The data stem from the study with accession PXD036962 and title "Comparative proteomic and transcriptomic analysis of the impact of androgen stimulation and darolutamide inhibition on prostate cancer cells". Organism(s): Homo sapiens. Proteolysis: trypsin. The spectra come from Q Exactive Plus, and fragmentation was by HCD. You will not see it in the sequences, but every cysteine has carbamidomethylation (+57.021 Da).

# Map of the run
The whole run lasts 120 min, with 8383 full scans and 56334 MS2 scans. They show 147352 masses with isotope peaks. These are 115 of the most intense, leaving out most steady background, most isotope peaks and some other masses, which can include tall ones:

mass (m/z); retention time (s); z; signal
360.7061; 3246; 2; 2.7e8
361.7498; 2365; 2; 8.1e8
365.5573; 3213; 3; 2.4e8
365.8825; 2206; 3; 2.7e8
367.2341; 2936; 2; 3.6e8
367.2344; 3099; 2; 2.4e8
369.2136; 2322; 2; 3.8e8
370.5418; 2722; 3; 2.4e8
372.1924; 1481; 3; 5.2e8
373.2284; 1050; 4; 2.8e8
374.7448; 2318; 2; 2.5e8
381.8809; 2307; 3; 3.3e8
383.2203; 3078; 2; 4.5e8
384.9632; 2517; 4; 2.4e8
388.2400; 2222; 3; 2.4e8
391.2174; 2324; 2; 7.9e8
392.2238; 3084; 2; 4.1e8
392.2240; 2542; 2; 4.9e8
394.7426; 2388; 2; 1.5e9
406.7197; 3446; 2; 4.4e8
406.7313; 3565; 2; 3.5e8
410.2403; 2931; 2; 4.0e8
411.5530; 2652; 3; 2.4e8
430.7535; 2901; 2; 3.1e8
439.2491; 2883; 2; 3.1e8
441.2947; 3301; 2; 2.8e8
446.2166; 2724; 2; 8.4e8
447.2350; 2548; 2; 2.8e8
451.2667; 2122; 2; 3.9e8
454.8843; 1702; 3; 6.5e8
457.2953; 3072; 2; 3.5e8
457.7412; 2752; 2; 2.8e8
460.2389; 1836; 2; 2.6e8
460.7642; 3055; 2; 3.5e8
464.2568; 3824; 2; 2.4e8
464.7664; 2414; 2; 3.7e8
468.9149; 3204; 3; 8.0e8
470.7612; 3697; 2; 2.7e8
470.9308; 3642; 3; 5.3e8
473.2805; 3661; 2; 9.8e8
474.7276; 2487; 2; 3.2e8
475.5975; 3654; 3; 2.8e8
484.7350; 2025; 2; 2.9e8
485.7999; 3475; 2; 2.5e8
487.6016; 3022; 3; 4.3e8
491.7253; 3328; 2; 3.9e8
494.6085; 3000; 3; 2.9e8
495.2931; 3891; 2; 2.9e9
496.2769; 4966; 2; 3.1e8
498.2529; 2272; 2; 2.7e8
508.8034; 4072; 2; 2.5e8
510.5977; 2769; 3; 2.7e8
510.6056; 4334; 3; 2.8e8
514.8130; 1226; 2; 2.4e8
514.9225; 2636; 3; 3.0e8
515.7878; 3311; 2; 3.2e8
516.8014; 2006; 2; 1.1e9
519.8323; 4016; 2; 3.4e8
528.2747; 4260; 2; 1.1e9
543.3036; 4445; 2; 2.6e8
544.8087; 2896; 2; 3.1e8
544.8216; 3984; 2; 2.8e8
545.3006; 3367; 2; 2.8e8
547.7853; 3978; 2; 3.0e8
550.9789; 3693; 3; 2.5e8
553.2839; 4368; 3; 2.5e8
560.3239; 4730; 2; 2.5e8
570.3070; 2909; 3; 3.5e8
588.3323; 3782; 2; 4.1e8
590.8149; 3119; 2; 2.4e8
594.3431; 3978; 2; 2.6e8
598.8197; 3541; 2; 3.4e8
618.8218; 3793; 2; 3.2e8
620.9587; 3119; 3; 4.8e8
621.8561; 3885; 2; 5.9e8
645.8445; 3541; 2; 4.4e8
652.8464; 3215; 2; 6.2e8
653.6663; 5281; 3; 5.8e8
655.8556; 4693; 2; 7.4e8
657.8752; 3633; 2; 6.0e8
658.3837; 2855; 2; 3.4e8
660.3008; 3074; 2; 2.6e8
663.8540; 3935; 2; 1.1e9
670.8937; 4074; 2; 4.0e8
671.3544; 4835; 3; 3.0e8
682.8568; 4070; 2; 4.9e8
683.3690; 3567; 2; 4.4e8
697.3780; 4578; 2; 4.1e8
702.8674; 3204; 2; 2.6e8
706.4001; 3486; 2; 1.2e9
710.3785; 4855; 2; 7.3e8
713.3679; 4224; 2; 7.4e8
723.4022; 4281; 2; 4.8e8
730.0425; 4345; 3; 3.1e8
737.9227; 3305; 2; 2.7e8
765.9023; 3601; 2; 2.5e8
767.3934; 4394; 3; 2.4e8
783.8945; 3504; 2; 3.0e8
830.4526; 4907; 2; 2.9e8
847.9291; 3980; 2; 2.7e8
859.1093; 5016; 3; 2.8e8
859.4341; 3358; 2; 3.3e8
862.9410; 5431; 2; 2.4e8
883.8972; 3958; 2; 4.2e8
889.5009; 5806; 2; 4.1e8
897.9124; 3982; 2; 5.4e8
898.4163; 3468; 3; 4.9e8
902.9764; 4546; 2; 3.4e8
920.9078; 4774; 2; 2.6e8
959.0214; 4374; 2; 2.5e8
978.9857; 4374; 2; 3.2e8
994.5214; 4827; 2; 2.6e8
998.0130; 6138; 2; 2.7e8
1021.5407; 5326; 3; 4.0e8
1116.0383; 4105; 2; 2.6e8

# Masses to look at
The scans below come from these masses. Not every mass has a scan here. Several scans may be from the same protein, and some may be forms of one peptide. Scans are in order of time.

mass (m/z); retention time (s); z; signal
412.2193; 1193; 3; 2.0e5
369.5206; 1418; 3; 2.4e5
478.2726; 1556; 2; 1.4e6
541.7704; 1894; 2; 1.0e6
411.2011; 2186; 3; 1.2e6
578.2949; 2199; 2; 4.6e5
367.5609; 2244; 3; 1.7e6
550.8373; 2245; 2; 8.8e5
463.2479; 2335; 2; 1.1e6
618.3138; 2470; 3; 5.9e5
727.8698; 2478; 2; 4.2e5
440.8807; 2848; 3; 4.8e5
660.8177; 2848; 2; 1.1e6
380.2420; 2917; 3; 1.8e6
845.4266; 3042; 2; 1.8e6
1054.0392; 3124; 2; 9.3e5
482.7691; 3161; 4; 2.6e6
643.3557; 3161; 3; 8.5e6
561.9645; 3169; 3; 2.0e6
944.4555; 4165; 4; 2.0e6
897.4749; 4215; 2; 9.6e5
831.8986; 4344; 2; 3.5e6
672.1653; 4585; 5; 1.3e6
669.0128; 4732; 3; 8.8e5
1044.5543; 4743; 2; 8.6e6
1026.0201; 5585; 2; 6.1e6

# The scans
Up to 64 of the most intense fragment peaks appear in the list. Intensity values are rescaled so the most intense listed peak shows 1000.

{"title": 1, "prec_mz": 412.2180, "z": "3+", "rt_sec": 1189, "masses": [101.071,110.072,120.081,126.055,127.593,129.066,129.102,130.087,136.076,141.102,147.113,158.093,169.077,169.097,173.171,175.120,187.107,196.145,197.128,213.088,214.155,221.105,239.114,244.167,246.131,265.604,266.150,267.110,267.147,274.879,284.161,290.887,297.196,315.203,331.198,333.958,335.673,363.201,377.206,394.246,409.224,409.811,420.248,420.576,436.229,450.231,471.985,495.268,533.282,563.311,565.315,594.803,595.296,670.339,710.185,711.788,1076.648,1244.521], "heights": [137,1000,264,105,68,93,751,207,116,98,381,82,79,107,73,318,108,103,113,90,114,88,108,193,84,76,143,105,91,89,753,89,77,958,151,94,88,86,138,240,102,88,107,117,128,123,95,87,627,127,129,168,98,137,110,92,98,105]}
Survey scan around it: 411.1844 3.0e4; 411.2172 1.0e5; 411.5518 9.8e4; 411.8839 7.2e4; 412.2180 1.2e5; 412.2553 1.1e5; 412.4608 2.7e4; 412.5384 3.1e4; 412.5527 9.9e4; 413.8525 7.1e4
Peak assignments:
175.120	y1
436.229	y3
533.282	y4
267.147	y4++
670.339	y5
335.673	y5++
565.315	b5
158.093	y1-NH3
169.097	b2-NH3
141.102	b3-H2O++
110.072	imm(H)
120.081	imm(F)
Rank 1: KGIEHHPNFR (confidence 90%)
From: Bifunctional UDP-N-acetylglucosamine 2-epimerase/N-acetylmannosamine kinase (GNE, Q9Y223)

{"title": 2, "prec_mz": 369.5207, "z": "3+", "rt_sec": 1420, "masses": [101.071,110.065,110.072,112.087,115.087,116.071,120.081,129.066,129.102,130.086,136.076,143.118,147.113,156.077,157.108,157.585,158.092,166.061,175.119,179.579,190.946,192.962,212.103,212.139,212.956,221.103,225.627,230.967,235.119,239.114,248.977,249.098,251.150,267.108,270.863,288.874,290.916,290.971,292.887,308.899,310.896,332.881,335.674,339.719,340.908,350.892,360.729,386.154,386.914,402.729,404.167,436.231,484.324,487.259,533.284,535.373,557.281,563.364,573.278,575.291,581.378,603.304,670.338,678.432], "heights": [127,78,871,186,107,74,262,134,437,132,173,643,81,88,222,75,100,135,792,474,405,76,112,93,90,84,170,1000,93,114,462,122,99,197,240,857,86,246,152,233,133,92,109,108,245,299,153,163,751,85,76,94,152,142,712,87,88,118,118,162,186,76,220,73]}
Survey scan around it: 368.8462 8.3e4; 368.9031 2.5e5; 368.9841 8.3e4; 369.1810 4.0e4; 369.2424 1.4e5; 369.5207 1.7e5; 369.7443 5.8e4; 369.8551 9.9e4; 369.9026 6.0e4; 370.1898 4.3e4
Relative to scan 1, the neutral mass is about 128.09 Da lighter. Recurring here: scan 1's y1, y3, y4, y5 and y5++.
Peak assignments:
175.119	y1
436.231	y3
533.284	y4
670.338	y5
335.674	y5++
157.108	y1-H2O
158.092	y1-NH3
143.118	a2
404.167	int(EHH)
110.072	imm(H)
112.087	imm(R-NH3)
120.081	imm(F)
Rank 1: GIEHHPNFR (confidence 65%) / something else (confidence 35%)
From: Bifunctional UDP-N-acetylglucosamine 2-epimerase/N-acetylmannosamine kinase (GNE, Q9Y223), if the peptide is right

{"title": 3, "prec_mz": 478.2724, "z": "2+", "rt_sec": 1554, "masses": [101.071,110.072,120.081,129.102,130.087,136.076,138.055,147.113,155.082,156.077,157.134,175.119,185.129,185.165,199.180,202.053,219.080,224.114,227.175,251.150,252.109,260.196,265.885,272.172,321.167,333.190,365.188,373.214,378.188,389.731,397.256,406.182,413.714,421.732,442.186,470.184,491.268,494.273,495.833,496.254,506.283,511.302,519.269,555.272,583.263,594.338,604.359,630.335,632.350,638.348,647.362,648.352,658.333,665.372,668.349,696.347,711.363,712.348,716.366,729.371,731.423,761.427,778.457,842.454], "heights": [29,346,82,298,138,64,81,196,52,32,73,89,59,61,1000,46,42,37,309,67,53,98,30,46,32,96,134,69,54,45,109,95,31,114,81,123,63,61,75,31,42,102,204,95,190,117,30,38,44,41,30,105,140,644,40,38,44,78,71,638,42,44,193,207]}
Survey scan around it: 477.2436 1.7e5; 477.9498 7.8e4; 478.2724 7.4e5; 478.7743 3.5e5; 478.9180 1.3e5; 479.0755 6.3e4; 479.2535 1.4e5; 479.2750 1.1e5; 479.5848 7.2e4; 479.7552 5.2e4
Peak assignments:
147.113	y1
260.196	y2
397.256	y3
511.302	y4
658.333	y5
729.371	y6
365.188	y6++
842.454	y7
421.732	y7++
227.175	b2
696.347	b6
129.102	y1-H2O
130.087	y1-NH3
494.273	y4-NH3
594.338	y5-CH4SO
665.372	y6-CH4SO
712.348	y6-NH3
333.190	y6-CH4SO++
778.457	y7-CH4SO
389.731	y7-CH4SO++
632.350	b6-CH4SO
199.180	a2
157.134	int(LA-CO)
185.129	int(LA)
219.080	int(AM(ox))
224.114	int(NH-CO)
251.150	int(HL)
252.109	int(NH)
470.184	int(AM(ox)NH)
110.072	imm(H)
Rank 1: ILAM(ox)NHLK (confidence 99%)
From: HEAT repeat-containing protein 1 (HEATR1, Q9H583)

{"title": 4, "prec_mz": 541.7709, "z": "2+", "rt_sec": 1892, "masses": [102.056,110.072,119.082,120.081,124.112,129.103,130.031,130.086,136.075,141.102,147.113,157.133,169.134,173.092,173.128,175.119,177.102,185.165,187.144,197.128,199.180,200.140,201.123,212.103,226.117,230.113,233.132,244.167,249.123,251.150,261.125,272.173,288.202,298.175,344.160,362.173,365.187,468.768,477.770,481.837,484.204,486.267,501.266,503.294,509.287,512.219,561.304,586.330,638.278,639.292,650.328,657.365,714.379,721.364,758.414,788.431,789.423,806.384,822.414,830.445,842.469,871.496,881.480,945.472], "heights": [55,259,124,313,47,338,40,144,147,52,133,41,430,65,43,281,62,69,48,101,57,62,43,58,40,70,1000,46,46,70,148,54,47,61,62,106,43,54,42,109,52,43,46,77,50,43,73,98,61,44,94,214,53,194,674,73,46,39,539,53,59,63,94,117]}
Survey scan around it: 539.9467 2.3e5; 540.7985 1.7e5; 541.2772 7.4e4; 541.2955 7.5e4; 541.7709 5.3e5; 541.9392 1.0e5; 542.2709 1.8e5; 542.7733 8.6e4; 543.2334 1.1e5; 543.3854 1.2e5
Peak assignments:
175.119	y1
288.202	y2
503.294	y4
650.328	y5
721.364	y6
822.414	y7
261.125	b2
362.173	b3
486.267	y4-NH3
586.330	y5-CH4SO
657.365	y6-CH4SO
758.414	y7-CH4SO
871.496	y8-CH4SO
197.128	b2-CH4SO
298.175	b3-CH4SO
344.160	b3-H2O
233.132	a2
Rank 1: M(ox)ITAM(ox)NTIR (confidence 99%)
From: Kelch-like ECH-associated protein 1 (KEAP1, Q14145)

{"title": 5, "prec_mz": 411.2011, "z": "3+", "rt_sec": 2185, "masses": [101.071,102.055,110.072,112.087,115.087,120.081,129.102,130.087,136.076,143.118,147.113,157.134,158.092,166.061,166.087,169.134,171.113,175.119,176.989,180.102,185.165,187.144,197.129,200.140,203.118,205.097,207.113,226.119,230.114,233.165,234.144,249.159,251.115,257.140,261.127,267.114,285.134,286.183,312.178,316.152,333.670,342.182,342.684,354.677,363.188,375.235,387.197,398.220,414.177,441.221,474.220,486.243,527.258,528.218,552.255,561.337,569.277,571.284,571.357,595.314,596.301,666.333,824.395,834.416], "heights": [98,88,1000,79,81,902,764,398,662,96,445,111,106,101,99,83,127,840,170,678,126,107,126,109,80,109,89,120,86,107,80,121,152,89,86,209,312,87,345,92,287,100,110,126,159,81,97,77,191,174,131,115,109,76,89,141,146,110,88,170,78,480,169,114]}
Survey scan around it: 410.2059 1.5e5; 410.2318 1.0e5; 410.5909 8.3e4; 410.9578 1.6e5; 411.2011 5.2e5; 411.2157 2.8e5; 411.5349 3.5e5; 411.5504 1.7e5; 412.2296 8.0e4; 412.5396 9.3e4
Peak assignments:
175.119	y1
312.178	y2
441.221	y3
569.277	y4
666.333	y5
333.670	y5++
824.395	y7
486.243	y8++
261.127	b2
158.092	y1-NH3
552.255	y4-NH3
197.129	b2-CH4SO
101.071	imm(Q)
102.055	imm(E)
110.072	imm(H)
112.087	imm(R-NH3)
120.081	imm(F)
Rank 1: IM(ox)FGTPQEHR (confidence 99%)
From: Nuclear receptor coactivator 5 (NCOA5, Q9HCD5)

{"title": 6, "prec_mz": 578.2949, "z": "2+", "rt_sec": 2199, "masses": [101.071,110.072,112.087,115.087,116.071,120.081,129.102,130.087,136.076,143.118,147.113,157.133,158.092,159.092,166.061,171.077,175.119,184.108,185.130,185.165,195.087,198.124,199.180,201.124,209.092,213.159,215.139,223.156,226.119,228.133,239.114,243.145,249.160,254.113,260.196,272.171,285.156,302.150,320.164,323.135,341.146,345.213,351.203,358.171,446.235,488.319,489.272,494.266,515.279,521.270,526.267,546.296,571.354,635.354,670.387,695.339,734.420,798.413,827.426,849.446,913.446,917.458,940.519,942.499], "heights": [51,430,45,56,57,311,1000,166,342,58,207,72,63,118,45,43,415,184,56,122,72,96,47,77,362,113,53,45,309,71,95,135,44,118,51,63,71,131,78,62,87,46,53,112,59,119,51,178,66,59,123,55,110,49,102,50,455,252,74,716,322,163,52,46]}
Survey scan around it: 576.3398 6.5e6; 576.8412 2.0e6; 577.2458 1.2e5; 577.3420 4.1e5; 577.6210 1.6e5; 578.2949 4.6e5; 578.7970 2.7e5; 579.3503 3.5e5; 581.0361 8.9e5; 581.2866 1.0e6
Peak assignments:
175.119	y1
488.319	y4
635.354	y5
798.413	y6
913.446	y7
521.270	y8++
243.145	b2
358.171	b3
158.092	y1-NH3
571.354	y5-CH4SO
734.420	y6-CH4SO
849.446	y7-CH4SO
489.272	y8-CH4SO++
226.119	b2-NH3
341.146	b3-NH3
546.296	parent-CH4SO++
112.087	imm(R-NH3)
136.076	imm(Y)
Rank 1: NKDYM(ox)SIIR (confidence 99%)
From: Bifunctional UDP-N-acetylglucosamine 2-epimerase/N-acetylmannosamine kinase (GNE, Q9Y223)

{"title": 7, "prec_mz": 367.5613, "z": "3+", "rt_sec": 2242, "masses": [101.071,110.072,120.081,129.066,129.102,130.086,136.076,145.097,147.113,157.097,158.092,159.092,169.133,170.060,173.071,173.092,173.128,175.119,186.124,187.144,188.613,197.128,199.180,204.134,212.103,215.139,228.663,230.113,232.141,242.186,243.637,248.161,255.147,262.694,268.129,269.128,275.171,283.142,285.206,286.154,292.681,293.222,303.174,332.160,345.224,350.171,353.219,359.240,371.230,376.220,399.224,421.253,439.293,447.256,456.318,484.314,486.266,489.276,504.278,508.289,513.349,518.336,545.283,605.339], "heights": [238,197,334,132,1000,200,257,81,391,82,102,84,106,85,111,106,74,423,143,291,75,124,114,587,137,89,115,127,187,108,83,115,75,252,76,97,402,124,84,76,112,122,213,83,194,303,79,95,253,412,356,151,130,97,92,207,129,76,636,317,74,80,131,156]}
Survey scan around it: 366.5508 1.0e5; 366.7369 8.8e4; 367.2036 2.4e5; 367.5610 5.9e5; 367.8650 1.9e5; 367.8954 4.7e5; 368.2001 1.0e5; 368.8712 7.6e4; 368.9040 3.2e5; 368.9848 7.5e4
Peak assignments:
147.113	y1
204.134	y2
275.171	y3
376.220	y4
188.613	y4++
447.256	y5
504.278	y6
242.186	b2
371.230	b3
484.314	b4
129.102	y1-H2O
130.086	y1-NH3
186.124	y2-H2O
486.266	y6-H2O
243.637	y6-H2O++
353.219	b3-H2O
456.318	a4
212.103	int(GAT-H2O)
230.113	int(GAT)
Rank 1: LKELIGATAGK (confidence 99%)
From: Argininosuccinate lyase (ASL, P04424)

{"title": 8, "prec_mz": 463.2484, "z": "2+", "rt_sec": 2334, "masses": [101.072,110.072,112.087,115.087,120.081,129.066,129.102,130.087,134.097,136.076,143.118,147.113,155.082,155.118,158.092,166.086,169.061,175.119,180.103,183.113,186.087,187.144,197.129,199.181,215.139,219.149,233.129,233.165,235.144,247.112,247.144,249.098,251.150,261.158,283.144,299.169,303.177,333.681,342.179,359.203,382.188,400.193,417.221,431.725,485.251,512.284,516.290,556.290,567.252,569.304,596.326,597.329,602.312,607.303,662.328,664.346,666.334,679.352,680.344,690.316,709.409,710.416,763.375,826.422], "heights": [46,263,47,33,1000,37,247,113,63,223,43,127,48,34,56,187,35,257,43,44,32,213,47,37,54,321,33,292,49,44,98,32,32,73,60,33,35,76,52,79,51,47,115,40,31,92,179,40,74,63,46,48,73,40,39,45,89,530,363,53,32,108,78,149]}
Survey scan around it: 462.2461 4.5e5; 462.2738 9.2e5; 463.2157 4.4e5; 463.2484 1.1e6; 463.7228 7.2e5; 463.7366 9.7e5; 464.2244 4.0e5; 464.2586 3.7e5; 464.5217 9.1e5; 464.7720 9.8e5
Peak assignments:
175.119	y1
303.177	y2
417.221	y3
516.290	y4
679.352	y5
826.422	y6
247.144	b2
158.092	y1-NH3
400.193	y3-NH3
662.328	y5-NH3
219.149	a2
342.179	int(VNQ)
101.072	imm(Q)
112.087	imm(R-NH3)
120.081	imm(F)
136.076	imm(Y)
Rank 1: VFYVNQR (confidence 99%)
From: DNA polymerase epsilon catalytic subunit A (POLE, Q07864)

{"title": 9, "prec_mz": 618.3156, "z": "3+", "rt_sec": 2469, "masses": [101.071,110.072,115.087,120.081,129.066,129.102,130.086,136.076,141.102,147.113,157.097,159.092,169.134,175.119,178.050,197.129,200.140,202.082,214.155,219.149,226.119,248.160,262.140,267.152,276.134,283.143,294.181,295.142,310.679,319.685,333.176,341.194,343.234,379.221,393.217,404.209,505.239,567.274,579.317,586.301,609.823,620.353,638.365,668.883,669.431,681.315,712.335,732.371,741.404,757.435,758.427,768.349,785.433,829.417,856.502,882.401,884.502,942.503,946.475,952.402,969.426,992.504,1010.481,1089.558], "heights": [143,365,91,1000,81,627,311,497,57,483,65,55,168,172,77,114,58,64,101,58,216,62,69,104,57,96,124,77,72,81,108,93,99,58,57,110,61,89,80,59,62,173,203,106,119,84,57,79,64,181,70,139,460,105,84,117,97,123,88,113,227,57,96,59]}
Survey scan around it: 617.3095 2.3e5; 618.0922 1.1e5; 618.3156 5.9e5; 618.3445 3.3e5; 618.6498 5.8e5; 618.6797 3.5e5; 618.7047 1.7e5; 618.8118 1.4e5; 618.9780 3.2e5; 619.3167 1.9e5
Peak assignments:
147.113	y1
262.140	y2
333.176	y3
404.209	y4
567.274	y5
681.315	y6
768.349	y7
882.401	y8
969.426	y9
341.194	b3
638.365	b6
319.685	b6++
785.433	b7
393.217	b7++
884.502	b8
129.102	y1-H2O
130.086	y1-NH3
952.402	y9-NH3
620.353	b6-H2O
310.679	b6-H2O++
157.097	a2
757.435	a7
856.502	a8
169.134	int(PV-CO)
197.129	int(PV)
202.082	int(SN)
120.081	imm(F)
136.076	imm(Y)
Rank 1: PSRPVTFVSNSNYAADK (confidence 90%)
From: Beta-glucuronidase (GUSB, P08236)

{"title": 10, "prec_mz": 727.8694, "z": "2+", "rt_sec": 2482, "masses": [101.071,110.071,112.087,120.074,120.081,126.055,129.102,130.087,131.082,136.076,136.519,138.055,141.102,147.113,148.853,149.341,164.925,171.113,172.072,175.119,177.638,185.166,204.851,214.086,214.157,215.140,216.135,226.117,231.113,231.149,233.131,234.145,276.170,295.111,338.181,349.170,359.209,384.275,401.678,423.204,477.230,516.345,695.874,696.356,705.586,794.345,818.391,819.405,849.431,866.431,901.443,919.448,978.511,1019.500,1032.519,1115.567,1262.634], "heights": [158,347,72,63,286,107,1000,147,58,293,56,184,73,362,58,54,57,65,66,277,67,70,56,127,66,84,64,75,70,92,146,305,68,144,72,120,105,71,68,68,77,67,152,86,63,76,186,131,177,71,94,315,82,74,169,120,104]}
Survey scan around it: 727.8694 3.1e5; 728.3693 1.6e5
Peak assignments:
147.113	y1
234.145	y2
349.170	y3
477.230	y4
818.391	y8
919.448	y9
1032.519	y10
276.170	b2
423.204	b3
978.511	b9
129.102	y1-H2O
130.087	y1-NH3
216.135	y2-H2O
901.443	y9-H2O
1115.567	y11-CH4SO
1262.634	y12-CH4SO
359.209	b3-CH4SO
695.874	parent-CH4SO++
101.071	imm(Q)
120.081	imm(F)
Rank 1: KFM(ox)ITGGNLQDSK (confidence 99%)
From: Deoxyribonuclease TATDN1 (TATDN1, Q6P1N9)

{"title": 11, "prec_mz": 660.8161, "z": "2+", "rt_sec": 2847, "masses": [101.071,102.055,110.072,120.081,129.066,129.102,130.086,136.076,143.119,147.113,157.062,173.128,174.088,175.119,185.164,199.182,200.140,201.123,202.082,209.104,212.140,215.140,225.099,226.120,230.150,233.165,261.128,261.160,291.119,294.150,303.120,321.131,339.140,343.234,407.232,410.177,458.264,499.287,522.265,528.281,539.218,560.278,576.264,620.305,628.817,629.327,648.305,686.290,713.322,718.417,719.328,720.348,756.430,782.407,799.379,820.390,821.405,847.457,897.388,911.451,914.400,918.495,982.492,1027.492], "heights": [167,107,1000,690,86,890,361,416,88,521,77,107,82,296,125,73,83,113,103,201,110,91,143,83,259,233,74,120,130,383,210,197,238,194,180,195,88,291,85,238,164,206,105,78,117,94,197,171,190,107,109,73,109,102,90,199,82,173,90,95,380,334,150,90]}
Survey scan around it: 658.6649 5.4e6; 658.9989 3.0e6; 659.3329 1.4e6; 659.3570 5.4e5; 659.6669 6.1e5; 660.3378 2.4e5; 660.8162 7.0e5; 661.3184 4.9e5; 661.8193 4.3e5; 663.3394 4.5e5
Peak assignments:
147.113	y1
294.150	y2
407.232	y3
522.265	y4
782.407	y6
911.451	y7
982.492	y8
560.278	y9++
202.082	b2
339.140	b3
410.177	b4
539.218	b5
686.290	b6
799.379	b7
914.400	b8
1027.492	b9
129.102	y1-H2O
130.086	y1-NH3
230.150	y2-CH4SO
343.234	y3-CH4SO
458.264	y4-CH4SO
718.417	y6-CH4SO
847.457	y7-CH4SO
918.495	y8-CH4SO
528.281	y9-CH4SO++
321.131	b3-H2O
897.388	b8-NH3
174.088	a2
628.817	parent-CH4SO++
209.104	int(HA)
225.099	int(SH)
233.165	int(FL-CO)
261.128	int(IM(ox))
261.160	int(FL)
102.055	imm(E)
110.072	imm(H)
120.081	imm(F)
Rank 1: NSHAEFLDIM(ox)K (confidence 99%)
From: Deoxyribonuclease TATDN1 (TATDN1, Q6P1N9)

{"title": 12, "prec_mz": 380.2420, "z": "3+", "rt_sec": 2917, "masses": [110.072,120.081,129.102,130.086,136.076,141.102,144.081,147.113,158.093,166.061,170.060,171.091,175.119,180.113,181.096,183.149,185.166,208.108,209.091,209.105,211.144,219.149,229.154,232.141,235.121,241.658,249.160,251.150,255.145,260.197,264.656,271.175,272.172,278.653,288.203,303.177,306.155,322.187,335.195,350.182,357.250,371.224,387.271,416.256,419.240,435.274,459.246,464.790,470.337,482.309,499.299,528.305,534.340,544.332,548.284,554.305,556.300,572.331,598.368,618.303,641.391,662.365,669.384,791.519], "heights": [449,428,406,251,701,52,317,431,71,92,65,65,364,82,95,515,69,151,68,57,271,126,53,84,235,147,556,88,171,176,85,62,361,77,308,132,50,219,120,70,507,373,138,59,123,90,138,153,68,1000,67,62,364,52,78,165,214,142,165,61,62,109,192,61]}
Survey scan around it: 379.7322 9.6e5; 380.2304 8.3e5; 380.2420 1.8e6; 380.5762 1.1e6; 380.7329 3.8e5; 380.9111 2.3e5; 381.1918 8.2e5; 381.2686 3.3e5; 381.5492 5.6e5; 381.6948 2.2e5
Peak assignments:
147.113	y1
260.197	y2
357.250	y3
470.337	y4
791.519	y7
464.790	y8++
211.144	b2
419.240	b4
669.384	b6
335.195	b6++
129.102	y1-H2O
130.086	y1-NH3
183.149	a2
641.391	a6
306.155	int(PHA)
322.187	int(HAL)
435.274	int(ALHI)
459.246	int(HALH)
556.300	int(PHALH)
110.072	imm(H)
Rank 1: LPHALHIPLK (confidence 95%)
From: Adenylyltransferase and sulfurtransferase MOCS3 (MOCS3, O95396)

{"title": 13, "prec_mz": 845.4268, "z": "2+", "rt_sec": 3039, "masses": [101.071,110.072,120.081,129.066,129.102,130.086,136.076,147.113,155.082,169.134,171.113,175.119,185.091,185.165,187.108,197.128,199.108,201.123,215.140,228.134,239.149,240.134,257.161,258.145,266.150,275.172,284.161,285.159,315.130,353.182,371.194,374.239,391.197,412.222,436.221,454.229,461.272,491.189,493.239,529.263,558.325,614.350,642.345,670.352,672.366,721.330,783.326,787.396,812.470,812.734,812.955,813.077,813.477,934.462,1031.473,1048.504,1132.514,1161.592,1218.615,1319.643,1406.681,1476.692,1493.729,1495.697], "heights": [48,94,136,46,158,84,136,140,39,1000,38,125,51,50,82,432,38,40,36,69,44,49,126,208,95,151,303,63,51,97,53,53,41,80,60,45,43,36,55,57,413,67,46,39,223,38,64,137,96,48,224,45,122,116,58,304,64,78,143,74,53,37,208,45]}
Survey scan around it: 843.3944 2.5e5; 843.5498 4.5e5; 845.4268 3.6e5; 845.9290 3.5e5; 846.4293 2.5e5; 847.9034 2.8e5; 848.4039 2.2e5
Peak assignments:
147.113	y1
275.172	y2
374.239	y3
461.272	y4
558.325	y5
672.366	y6
787.396	y7
934.462	y8
1048.504	y9
1161.592	y10
1218.615	y11
1319.643	y12
1406.681	y13
1493.729	y14
197.128	b2
284.161	b3
371.194	b4
529.263	b6
642.345	b7
1132.514	b11
129.102	y1-H2O
130.086	y1-NH3
257.161	y2-H2O
258.145	y2-NH3
1031.473	y9-NH3
1476.692	y14-NH3
266.150	b3-H2O
353.182	b4-H2O
454.229	b5-H2O
169.134	a2
614.350	a7
171.113	int(GI)
185.091	int(PS)
187.108	int(VS)
228.134	int(IN)
412.222	int(PSVQ)
491.189	int(NFDN)
101.071	imm(Q)
120.081	imm(F)
Rank 1: PVSSTGINFDNPSVQK (confidence 99%)
From: Nuclear receptor coactivator 5 (NCOA5, Q9HCD5)

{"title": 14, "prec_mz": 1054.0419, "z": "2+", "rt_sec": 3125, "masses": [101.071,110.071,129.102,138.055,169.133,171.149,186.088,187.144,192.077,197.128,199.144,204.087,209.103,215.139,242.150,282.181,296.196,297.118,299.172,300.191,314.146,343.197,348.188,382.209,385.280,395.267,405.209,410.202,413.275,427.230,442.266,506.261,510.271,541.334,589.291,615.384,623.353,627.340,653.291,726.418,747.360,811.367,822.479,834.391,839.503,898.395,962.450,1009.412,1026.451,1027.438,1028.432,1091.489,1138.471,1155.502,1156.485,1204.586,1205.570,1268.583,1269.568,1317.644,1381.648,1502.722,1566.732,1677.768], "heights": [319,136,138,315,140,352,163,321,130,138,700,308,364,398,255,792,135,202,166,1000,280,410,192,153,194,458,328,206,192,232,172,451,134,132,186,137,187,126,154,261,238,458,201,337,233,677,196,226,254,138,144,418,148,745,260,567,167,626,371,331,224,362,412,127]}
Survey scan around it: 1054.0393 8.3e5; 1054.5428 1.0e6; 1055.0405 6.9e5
Peak assignments:
348.188	y4
405.209	y5
506.261	y6
653.291	y7
811.367	y9
898.395	y10
1026.451	y11
1155.502	y12
1268.583	y13
1381.648	y14
1566.732	y16
199.144	b2
300.191	b3
413.275	b4
541.334	b5
726.418	b7
839.503	b8
129.102	y1-H2O
589.291	y7-CH4SO
747.360	y9-CH4SO
834.391	y10-CH4SO
962.450	y11-CH4SO
1009.412	y11-NH3
1091.489	y12-CH4SO
1138.471	y12-NH3
1204.586	y13-CH4SO
1677.768	y17-NH3
282.181	b3-H2O
395.267	b4-H2O
822.479	b8-NH3
171.149	a2
385.280	a4
186.088	int(QG)
187.144	int(TL-CO)
197.128	int(TL-H2O)
215.139	int(TL)
242.150	int(LQ)
299.172	int(LQG)
314.146	int(QGQ)
343.197	int(TLQ)
427.230	int(LQGQ)
442.266	int(VTLQ)
101.071	imm(Q)
Rank 1: VVTLQGQIIEQSGTM(ox)TGGGSK (confidence 99%)
From: Structural maintenance of chromosomes protein 4 (SMC4, Q9NTJ3)

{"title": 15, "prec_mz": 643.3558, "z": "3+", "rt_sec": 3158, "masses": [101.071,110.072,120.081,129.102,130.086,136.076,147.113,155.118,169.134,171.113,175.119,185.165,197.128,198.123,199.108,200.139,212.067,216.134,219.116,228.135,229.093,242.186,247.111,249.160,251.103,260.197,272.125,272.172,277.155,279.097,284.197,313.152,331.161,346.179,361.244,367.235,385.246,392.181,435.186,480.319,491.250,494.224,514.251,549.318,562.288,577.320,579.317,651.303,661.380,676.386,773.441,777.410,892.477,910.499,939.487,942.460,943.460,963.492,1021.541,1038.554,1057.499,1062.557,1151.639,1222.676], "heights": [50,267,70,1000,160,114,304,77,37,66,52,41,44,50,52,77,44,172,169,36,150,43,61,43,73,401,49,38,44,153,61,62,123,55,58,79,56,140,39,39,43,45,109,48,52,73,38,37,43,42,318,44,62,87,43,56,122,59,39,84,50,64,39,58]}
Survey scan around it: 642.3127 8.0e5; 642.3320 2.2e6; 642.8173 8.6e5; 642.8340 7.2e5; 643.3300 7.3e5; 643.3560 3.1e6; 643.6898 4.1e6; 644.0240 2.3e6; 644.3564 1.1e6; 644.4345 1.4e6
Peak assignments:
147.113	y1
260.197	y2
577.320	y5
676.386	y6
773.441	y7
910.499	y8
1038.554	y9
1151.639	y10
1222.676	y11
661.380	y12++
216.134	b2
331.161	b3
494.224	b4
777.410	b7
129.102	y1-H2O
130.086	y1-NH3
242.186	y2-H2O
198.123	b2-H2O
199.108	b2-NH3
313.152	b3-H2O
169.134	int(PV-CO)
171.113	int(VA)
197.128	int(PV)
249.160	int(YI-CO)
251.103	int(DY-CO)
277.155	int(YI)
279.097	int(DY)
284.197	int(IVA)
392.181	int(DYI)
491.250	int(DYIV)
514.251	int(PVTTD)
101.071	imm(Q)
110.072	imm(H)
136.076	imm(Y)
Rank 1: SKDYIVALQHPVTTDIK (confidence 99%)
From: Bifunctional UDP-N-acetylglucosamine 2-epimerase/N-acetylmannosamine kinase (GNE, Q9Y223)

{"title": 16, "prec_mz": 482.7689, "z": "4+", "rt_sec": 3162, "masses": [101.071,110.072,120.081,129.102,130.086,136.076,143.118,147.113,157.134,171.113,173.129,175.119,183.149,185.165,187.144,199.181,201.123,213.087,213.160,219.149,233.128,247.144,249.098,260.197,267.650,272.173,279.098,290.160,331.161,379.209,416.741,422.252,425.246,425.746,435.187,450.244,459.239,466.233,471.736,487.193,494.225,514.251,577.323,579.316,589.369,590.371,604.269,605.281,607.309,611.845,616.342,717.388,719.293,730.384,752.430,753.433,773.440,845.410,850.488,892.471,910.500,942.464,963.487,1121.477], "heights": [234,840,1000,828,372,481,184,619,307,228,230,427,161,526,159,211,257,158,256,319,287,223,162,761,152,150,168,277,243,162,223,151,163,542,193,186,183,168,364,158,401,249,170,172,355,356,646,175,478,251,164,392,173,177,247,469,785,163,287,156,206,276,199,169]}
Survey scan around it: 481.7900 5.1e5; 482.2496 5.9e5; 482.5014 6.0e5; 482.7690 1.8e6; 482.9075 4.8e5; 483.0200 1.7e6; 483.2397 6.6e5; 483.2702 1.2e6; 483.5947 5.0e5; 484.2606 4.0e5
The same neutral mass as scan 15, in a different charge state and at about the same time. Recurring here: scan 15's b3, b4, y1, y2, y5, y7 and y8.
Peak assignments:
147.113	y1
260.197	y2
577.323	y5
773.440	y7
910.500	y8
611.845	y11++
331.161	b3
494.225	b4
607.309	b5
129.102	y1-H2O
130.086	y1-NH3
466.233	a4
579.316	a5
379.209	int(LQH)
450.244	int(ALQH)
514.251	int(PVTTD)
101.071	imm(Q)
110.072	imm(H)
136.076	imm(Y)
Rank 1: SKDYIVALQHPVTTDIK (confidence 99%)
From: Bifunctional UDP-N-acetylglucosamine 2-epimerase/N-acetylmannosamine kinase (GNE, Q9Y223)

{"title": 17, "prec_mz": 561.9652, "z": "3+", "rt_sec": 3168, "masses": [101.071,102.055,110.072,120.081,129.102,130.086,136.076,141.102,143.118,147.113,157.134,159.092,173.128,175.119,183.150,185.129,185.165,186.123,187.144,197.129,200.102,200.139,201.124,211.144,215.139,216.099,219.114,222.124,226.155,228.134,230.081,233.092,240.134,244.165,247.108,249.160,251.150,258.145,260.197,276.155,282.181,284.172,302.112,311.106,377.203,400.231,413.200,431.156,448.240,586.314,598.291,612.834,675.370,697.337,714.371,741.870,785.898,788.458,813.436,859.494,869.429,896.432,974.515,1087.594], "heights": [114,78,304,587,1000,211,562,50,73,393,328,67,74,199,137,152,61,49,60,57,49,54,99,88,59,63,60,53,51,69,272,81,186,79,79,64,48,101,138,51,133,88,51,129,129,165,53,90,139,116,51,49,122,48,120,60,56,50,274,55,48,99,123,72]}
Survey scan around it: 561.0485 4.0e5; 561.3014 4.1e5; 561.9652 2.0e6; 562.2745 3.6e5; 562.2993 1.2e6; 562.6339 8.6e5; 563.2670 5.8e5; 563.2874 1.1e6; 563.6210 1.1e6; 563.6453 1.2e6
Peak assignments:
147.113	y1
276.155	y2
377.203	y3
448.240	y4
675.370	y6
788.458	y7
859.494	y8
974.515	y9
1087.594	y10
612.834	y11++
785.898	y14++
185.129	b2
413.200	b7++
896.432	b8
129.102	y1-H2O
130.086	y1-NH3
258.145	y2-H2O
741.870	y13-NH3++
157.134	a2
101.071	imm(Q)
102.055	imm(E)
110.072	imm(H)
Rank 1: LAQM(ox)HLDALNLATEK (confidence 99%)
From: Transmembrane protein 161B (TMEM161B, Q8NDZ6)

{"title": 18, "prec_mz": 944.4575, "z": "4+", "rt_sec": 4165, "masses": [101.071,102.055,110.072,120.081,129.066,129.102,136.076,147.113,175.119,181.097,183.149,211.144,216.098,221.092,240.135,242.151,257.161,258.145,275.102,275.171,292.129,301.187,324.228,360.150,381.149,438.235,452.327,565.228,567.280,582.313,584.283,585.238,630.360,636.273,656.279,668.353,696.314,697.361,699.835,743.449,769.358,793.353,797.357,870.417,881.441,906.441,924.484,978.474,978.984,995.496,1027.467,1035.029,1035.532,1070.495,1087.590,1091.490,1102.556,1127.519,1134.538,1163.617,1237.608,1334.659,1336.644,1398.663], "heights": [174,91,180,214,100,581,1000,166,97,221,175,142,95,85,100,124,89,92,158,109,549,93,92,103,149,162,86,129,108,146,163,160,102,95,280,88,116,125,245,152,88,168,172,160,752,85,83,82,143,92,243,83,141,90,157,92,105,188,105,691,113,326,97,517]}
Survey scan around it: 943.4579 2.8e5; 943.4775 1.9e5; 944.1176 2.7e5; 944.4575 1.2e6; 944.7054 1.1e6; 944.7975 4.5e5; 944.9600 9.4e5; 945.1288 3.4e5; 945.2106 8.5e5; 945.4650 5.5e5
Peak assignments:
147.113	y1
275.171	y2
438.235	y3
567.280	y4
696.314	y5
797.357	y6
1091.490	y8
1398.663	y11
699.835	y11++
1027.467	y17++
1134.538	y19++
292.129	b2
630.360	b5
743.449	b6
1087.590	b9
1237.608	b22++
129.102	y1-H2O
257.161	y2-H2O
258.145	y2-NH3
1334.659	y11-CH4SO
275.102	b2-NH3
242.151	int(IAG)
324.228	int(PII)
381.149	int(HQD)
452.327	int(KPII)
101.071	imm(Q)
102.055	imm(E)
110.072	imm(H)
120.081	imm(F)
136.076	imm(Y)
Rank 1: YQKPIIQSEYGAETIAGFHQDPPLM(ox)FTEEYQK (confidence 90%)
From: Beta-glucuronidase (GUSB, P08236)

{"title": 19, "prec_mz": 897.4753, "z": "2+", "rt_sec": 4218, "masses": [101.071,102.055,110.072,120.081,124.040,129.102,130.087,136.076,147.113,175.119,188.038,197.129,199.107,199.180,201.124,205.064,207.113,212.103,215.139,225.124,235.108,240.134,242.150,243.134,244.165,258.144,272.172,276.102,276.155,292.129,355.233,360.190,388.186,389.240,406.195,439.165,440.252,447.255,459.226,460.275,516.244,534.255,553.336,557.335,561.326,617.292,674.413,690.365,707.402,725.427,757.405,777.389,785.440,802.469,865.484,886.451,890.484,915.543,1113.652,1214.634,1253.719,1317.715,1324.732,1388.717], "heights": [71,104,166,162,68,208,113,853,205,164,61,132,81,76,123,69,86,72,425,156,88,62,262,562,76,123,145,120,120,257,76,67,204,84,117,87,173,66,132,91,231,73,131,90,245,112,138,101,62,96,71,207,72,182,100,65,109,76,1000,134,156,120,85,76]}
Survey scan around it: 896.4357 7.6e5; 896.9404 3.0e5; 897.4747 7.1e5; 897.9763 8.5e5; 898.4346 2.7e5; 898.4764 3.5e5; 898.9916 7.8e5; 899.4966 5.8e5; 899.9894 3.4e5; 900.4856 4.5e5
Peak assignments:
147.113	y1
276.155	y2
389.240	y3
460.275	y4
561.326	y5
674.413	y6
802.469	y7
915.543	y8
1113.652	y10
557.335	y10++
1317.715	y12
243.134	b2
406.195	b3
534.255	b5
129.102	y1-H2O
130.087	y1-NH3
258.144	y2-H2O
785.440	y7-NH3
225.124	b2-H2O
388.186	b3-H2O
459.226	b4-H2O
516.244	b5-H2O
617.292	b6-CH4SO
102.055	a1
215.139	a2
199.107	int(PT)
205.064	int(GM(ox))
207.113	int(YA-CO)
235.108	int(YA)
242.150	int(IQ)
276.102	int(AGM(ox))
292.129	int(YAG)
355.233	int(IQI)
439.165	int(YAGM(ox))
440.252	int(PTIQ)
553.336	int(PTIQI)
101.071	imm(Q)
136.076	imm(Y)
Rank 1: ELYAGM(ox)PTIQITALEK (confidence 99%)
From: HEAT repeat-containing protein 1 (HEATR1, Q9H583)

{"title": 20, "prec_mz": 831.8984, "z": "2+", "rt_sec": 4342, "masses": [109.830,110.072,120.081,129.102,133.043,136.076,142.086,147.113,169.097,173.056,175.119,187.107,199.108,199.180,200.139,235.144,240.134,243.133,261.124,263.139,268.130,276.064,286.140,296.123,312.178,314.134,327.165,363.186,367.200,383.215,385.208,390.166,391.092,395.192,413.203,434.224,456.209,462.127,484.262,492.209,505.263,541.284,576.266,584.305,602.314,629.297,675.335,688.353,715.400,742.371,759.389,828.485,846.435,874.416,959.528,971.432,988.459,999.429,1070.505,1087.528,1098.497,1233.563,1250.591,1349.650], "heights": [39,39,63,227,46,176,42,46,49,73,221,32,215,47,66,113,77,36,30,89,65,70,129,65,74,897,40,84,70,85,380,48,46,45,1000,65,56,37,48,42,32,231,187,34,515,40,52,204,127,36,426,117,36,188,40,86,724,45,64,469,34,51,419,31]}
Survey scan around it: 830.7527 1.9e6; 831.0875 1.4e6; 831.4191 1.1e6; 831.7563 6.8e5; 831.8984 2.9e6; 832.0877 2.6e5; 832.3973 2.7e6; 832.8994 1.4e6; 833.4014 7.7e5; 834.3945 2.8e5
Peak assignments:
175.119	y1
312.178	y2
383.215	y3
484.262	y4
541.284	y5
688.353	y6
759.389	y7
874.416	y8
988.459	y9
1087.528	y10
1250.591	y11
1349.650	y12
142.086	b1
199.108	b2
314.134	b3
413.203	b4
576.266	b5
675.335	b6
971.432	y9-NH3
1070.505	y10-NH3
1233.563	y11-NH3
296.123	b3-H2O
395.192	b4-H2O
286.140	a3
385.208	a4
173.056	int(GD)
235.144	int(VY-CO)
263.139	int(VY)
492.209	int(YVND)
110.072	imm(H)
120.081	imm(F)
136.076	imm(Y)
Rank 1: (fo)-LGDVYVNDAFGTAHR (confidence 90%)
From: Phosphoglycerate kinase 1 (PGK1, P00558) (or a close relative)

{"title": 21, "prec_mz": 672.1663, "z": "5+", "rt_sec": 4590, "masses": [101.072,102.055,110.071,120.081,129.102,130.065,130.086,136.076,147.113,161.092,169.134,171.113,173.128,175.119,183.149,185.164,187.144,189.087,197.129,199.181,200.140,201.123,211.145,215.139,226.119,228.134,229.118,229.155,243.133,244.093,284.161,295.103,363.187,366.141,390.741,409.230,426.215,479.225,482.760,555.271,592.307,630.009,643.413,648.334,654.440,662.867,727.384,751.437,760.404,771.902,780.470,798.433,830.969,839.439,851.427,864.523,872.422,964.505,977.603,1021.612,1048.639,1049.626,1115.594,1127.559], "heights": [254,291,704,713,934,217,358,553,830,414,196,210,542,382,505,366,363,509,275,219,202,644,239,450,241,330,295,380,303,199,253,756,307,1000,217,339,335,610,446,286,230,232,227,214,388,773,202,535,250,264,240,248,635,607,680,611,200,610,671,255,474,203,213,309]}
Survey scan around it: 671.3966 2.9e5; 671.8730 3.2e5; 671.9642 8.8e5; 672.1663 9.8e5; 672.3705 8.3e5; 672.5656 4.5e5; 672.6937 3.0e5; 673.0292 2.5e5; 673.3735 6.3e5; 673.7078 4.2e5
Peak assignments:
147.113	y1
643.413	y6
780.470	y7
390.741	y7++
1021.612	y10
830.969	y16++
727.384	y21+++
760.404	y22+++
851.427	b7
426.215	b7++
964.505	b8
482.760	b8++
129.102	y1-H2O
130.086	y1-NH3
200.140	y2-H2O
201.123	y2-NH3
839.439	b15-H2O++
228.134	int(AVG)
284.161	int(SVP)
101.072	imm(Q)
102.055	imm(E)
110.071	imm(H)
Rank 1: KLHDEDLLLVEGM(ox)SVPKDEAVGALHLIQAAK picked at isotope +1 (confidence 90%)
From: Bifunctional UDP-N-acetylglucosamine 2-epimerase/N-acetylmannosamine kinase (GNE, Q9Y223)

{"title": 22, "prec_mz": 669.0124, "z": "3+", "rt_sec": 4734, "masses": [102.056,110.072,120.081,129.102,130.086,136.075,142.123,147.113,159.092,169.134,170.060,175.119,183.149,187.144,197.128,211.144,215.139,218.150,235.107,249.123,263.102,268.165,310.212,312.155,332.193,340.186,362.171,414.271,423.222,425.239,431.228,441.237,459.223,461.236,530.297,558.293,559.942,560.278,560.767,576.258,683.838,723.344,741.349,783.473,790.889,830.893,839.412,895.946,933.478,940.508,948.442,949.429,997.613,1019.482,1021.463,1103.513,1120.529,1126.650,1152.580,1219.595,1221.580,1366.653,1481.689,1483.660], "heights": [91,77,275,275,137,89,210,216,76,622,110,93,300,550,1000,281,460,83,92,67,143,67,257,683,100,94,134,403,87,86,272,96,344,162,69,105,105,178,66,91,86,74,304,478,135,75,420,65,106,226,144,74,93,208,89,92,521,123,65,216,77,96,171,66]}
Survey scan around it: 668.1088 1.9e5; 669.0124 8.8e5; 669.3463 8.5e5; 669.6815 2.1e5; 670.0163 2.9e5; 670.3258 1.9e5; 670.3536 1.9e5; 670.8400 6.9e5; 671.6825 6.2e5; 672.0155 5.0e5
Peak assignments:
147.113	y1
218.150	y2
332.193	y3
461.236	y4
576.258	y5
362.171	y6++
948.442	y8
1019.482	y9
1120.529	y10
560.767	y10++
1219.595	y11
1366.653	y12
683.838	y12++
1481.689	y13
741.349	y13++
790.889	y14++
839.412	y15++
559.942	y15+++
895.946	y16++
215.139	b2
129.102	y1-H2O
130.086	y1-NH3
830.893	y15-NH3++
197.128	b2-H2O
310.212	b3-H2O
187.144	a2
183.149	int(LP-CO)
211.144	int(LP)
235.107	int(DF-CO)
263.102	int(DF)
312.155	int(PVD)
425.239	int(LPVD)
459.223	int(PVDF)
558.293	int(PVDFV)
102.056	imm(E)
120.081	imm(F)
560.278	y15+++ isotope
Rank 1: ITLPVDFVTAD(-h2o)KFDENAK (confidence 85%) / something else (confidence 15%)
From: Phosphoglycerate kinase 1 (PGK1, P00558)

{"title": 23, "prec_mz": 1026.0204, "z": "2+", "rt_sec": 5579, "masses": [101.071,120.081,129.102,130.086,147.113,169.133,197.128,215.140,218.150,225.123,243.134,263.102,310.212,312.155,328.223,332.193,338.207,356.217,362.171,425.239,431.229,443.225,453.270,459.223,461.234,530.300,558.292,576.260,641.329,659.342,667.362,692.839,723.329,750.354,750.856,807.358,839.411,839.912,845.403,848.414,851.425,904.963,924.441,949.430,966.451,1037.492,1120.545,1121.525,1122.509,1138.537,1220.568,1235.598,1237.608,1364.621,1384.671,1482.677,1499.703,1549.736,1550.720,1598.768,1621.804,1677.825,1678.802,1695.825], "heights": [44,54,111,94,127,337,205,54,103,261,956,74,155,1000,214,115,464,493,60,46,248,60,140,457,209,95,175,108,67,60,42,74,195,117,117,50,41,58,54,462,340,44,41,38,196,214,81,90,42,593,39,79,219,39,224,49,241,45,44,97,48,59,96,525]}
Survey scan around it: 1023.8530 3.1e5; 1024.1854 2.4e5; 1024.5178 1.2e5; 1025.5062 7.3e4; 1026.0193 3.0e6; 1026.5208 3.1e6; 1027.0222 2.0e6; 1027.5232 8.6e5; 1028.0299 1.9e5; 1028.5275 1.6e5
Compared with scan 22, this peptide measures about 46.01 Da heavier. The peaks in common include that scan's y1, y2, y3, y4 and y5.
Peak assignments:
147.113	y1
218.150	y2
332.193	y3
461.234	y4
576.260	y5
723.329	y6
851.425	y7
966.451	y8
1037.492	y9
1138.537	y10
1237.608	y11
1384.671	y12
692.839	y12++
1499.703	y13
750.354	y13++
1598.768	y14
1695.825	y15
848.414	y15++
904.963	y16++
243.134	b2
356.217	b3
453.270	b4
667.362	b6
129.102	y1-H2O
130.086	y1-NH3
443.225	y4-H2O
949.430	y8-NH3
1220.568	y11-NH3
1482.677	y13-NH3
1678.802	y15-NH3
839.411	y15-H2O++
225.123	b2-H2O
338.207	b3-H2O
215.140	a2
328.223	a3
169.133	int(PV-CO)
197.128	int(PV)
263.102	int(DF)
310.212	int(LPV)
312.155	int(PVD)
362.171	int(VDF)
425.239	int(LPVD)
459.223	int(PVDF)
558.292	int(PVDFV)
659.342	int(PVDFVT)
120.081	imm(F)
750.856	y13++ isotope
839.912	y15-H2O++ isotope
Rank 1: (fo)-ITLPVDFVTADKFDENAK (confidence 85%) / something else (confidence 15%)
From: Phosphoglycerate kinase 1 (PGK1, P00558)

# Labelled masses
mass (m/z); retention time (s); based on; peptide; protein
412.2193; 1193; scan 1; KGIEHHPNFR; GNE
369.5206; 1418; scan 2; GIEHHPNFR (uncertain); GNE, if the peptide is right
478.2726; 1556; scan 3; ILAM(ox)NHLK; HEATR1
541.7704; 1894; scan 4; M(ox)ITAM(ox)NTIR; KEAP1
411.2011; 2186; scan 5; IM(ox)FGTPQEHR; NCOA5
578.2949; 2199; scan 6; NKDYM(ox)SIIR; GNE
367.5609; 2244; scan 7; LKELIGATAGK; ASL
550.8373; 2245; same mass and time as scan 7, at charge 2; LKELIGATAGK; ASL
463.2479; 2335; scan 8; VFYVNQR; POLE
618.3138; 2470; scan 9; PSRPVTFVSNSNYAADK; GUSB
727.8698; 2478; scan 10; KFM(ox)ITGGNLQDSK; TATDN1
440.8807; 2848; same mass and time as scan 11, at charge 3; NSHAEFLDIM(ox)K; TATDN1
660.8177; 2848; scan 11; NSHAEFLDIM(ox)K; TATDN1
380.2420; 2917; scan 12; LPHALHIPLK; MOCS3
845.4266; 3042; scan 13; PVSSTGINFDNPSVQK; NCOA5
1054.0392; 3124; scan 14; VVTLQGQIIEQSGTM(ox)TGGGSK; SMC4
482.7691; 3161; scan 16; SKDYIVALQHPVTTDIK; GNE
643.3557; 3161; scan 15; SKDYIVALQHPVTTDIK; GNE
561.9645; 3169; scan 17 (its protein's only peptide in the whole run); LAQM(ox)HLDALNLATEK; TMEM161B (rests on one peptide)
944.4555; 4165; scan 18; YQKPIIQSEYGAETIAGFHQDPPLM(ox)FTEEYQK; GUSB
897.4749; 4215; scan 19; ELYAGM(ox)PTIQITALEK; HEATR1
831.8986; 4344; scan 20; (fo)-LGDVYVNDAFGTAHR; PGK1 (or a close relative)
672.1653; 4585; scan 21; KLHDEDLLLVEGM(ox)SVPKDEAVGALHLIQAAK picked at isotope +1; GNE
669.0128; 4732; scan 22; ITLPVDFVTAD(-h2o)KFDENAK; PGK1
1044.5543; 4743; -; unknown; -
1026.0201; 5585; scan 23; (fo)-ITLPVDFVTADKFDENAK; PGK1

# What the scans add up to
- Scans 1, 6, 15, 16 and 21: 4 peptides of Bifunctional UDP-N-acetylglucosamine 2-epimerase/N-acetylmannosamine kinase (GNE, Q9Y223). These scans cover residues 194-202, 211-227, 268-277 and 602-632 of its 722 residues. Scan 2 may belong here too.
- Scans 3 and 19: 2 peptides of HEAT repeat-containing protein 1 (HEATR1, Q9H583). These scans cover residues 496-503 and 1094-1109 of its 2144 residues.
- Scans 5 and 13: 2 peptides of Nuclear receptor coactivator 5 (NCOA5, Q9HCD5). These scans cover residues 270-279 and 527-542 of its 579 residues.
- Scans 9 and 18: 2 peptides of Beta-glucuronidase (GUSB, P08236). These scans cover residues 475-491 and 532-563 of its 651 residues.
- Scans 10 and 11: 2 peptides of Deoxyribonuclease TATDN1 (TATDN1, Q6P1N9). These scans cover residues 46-58 and 152-162 of its 297 residues.
- Scans 20, 22 and 23: 2 peptides of Phosphoglycerate kinase 1 (PGK1, P00558). These scans cover residues 157-171 and 280-297 of its 417 residues. 1 of the peptides could also come from a close relative.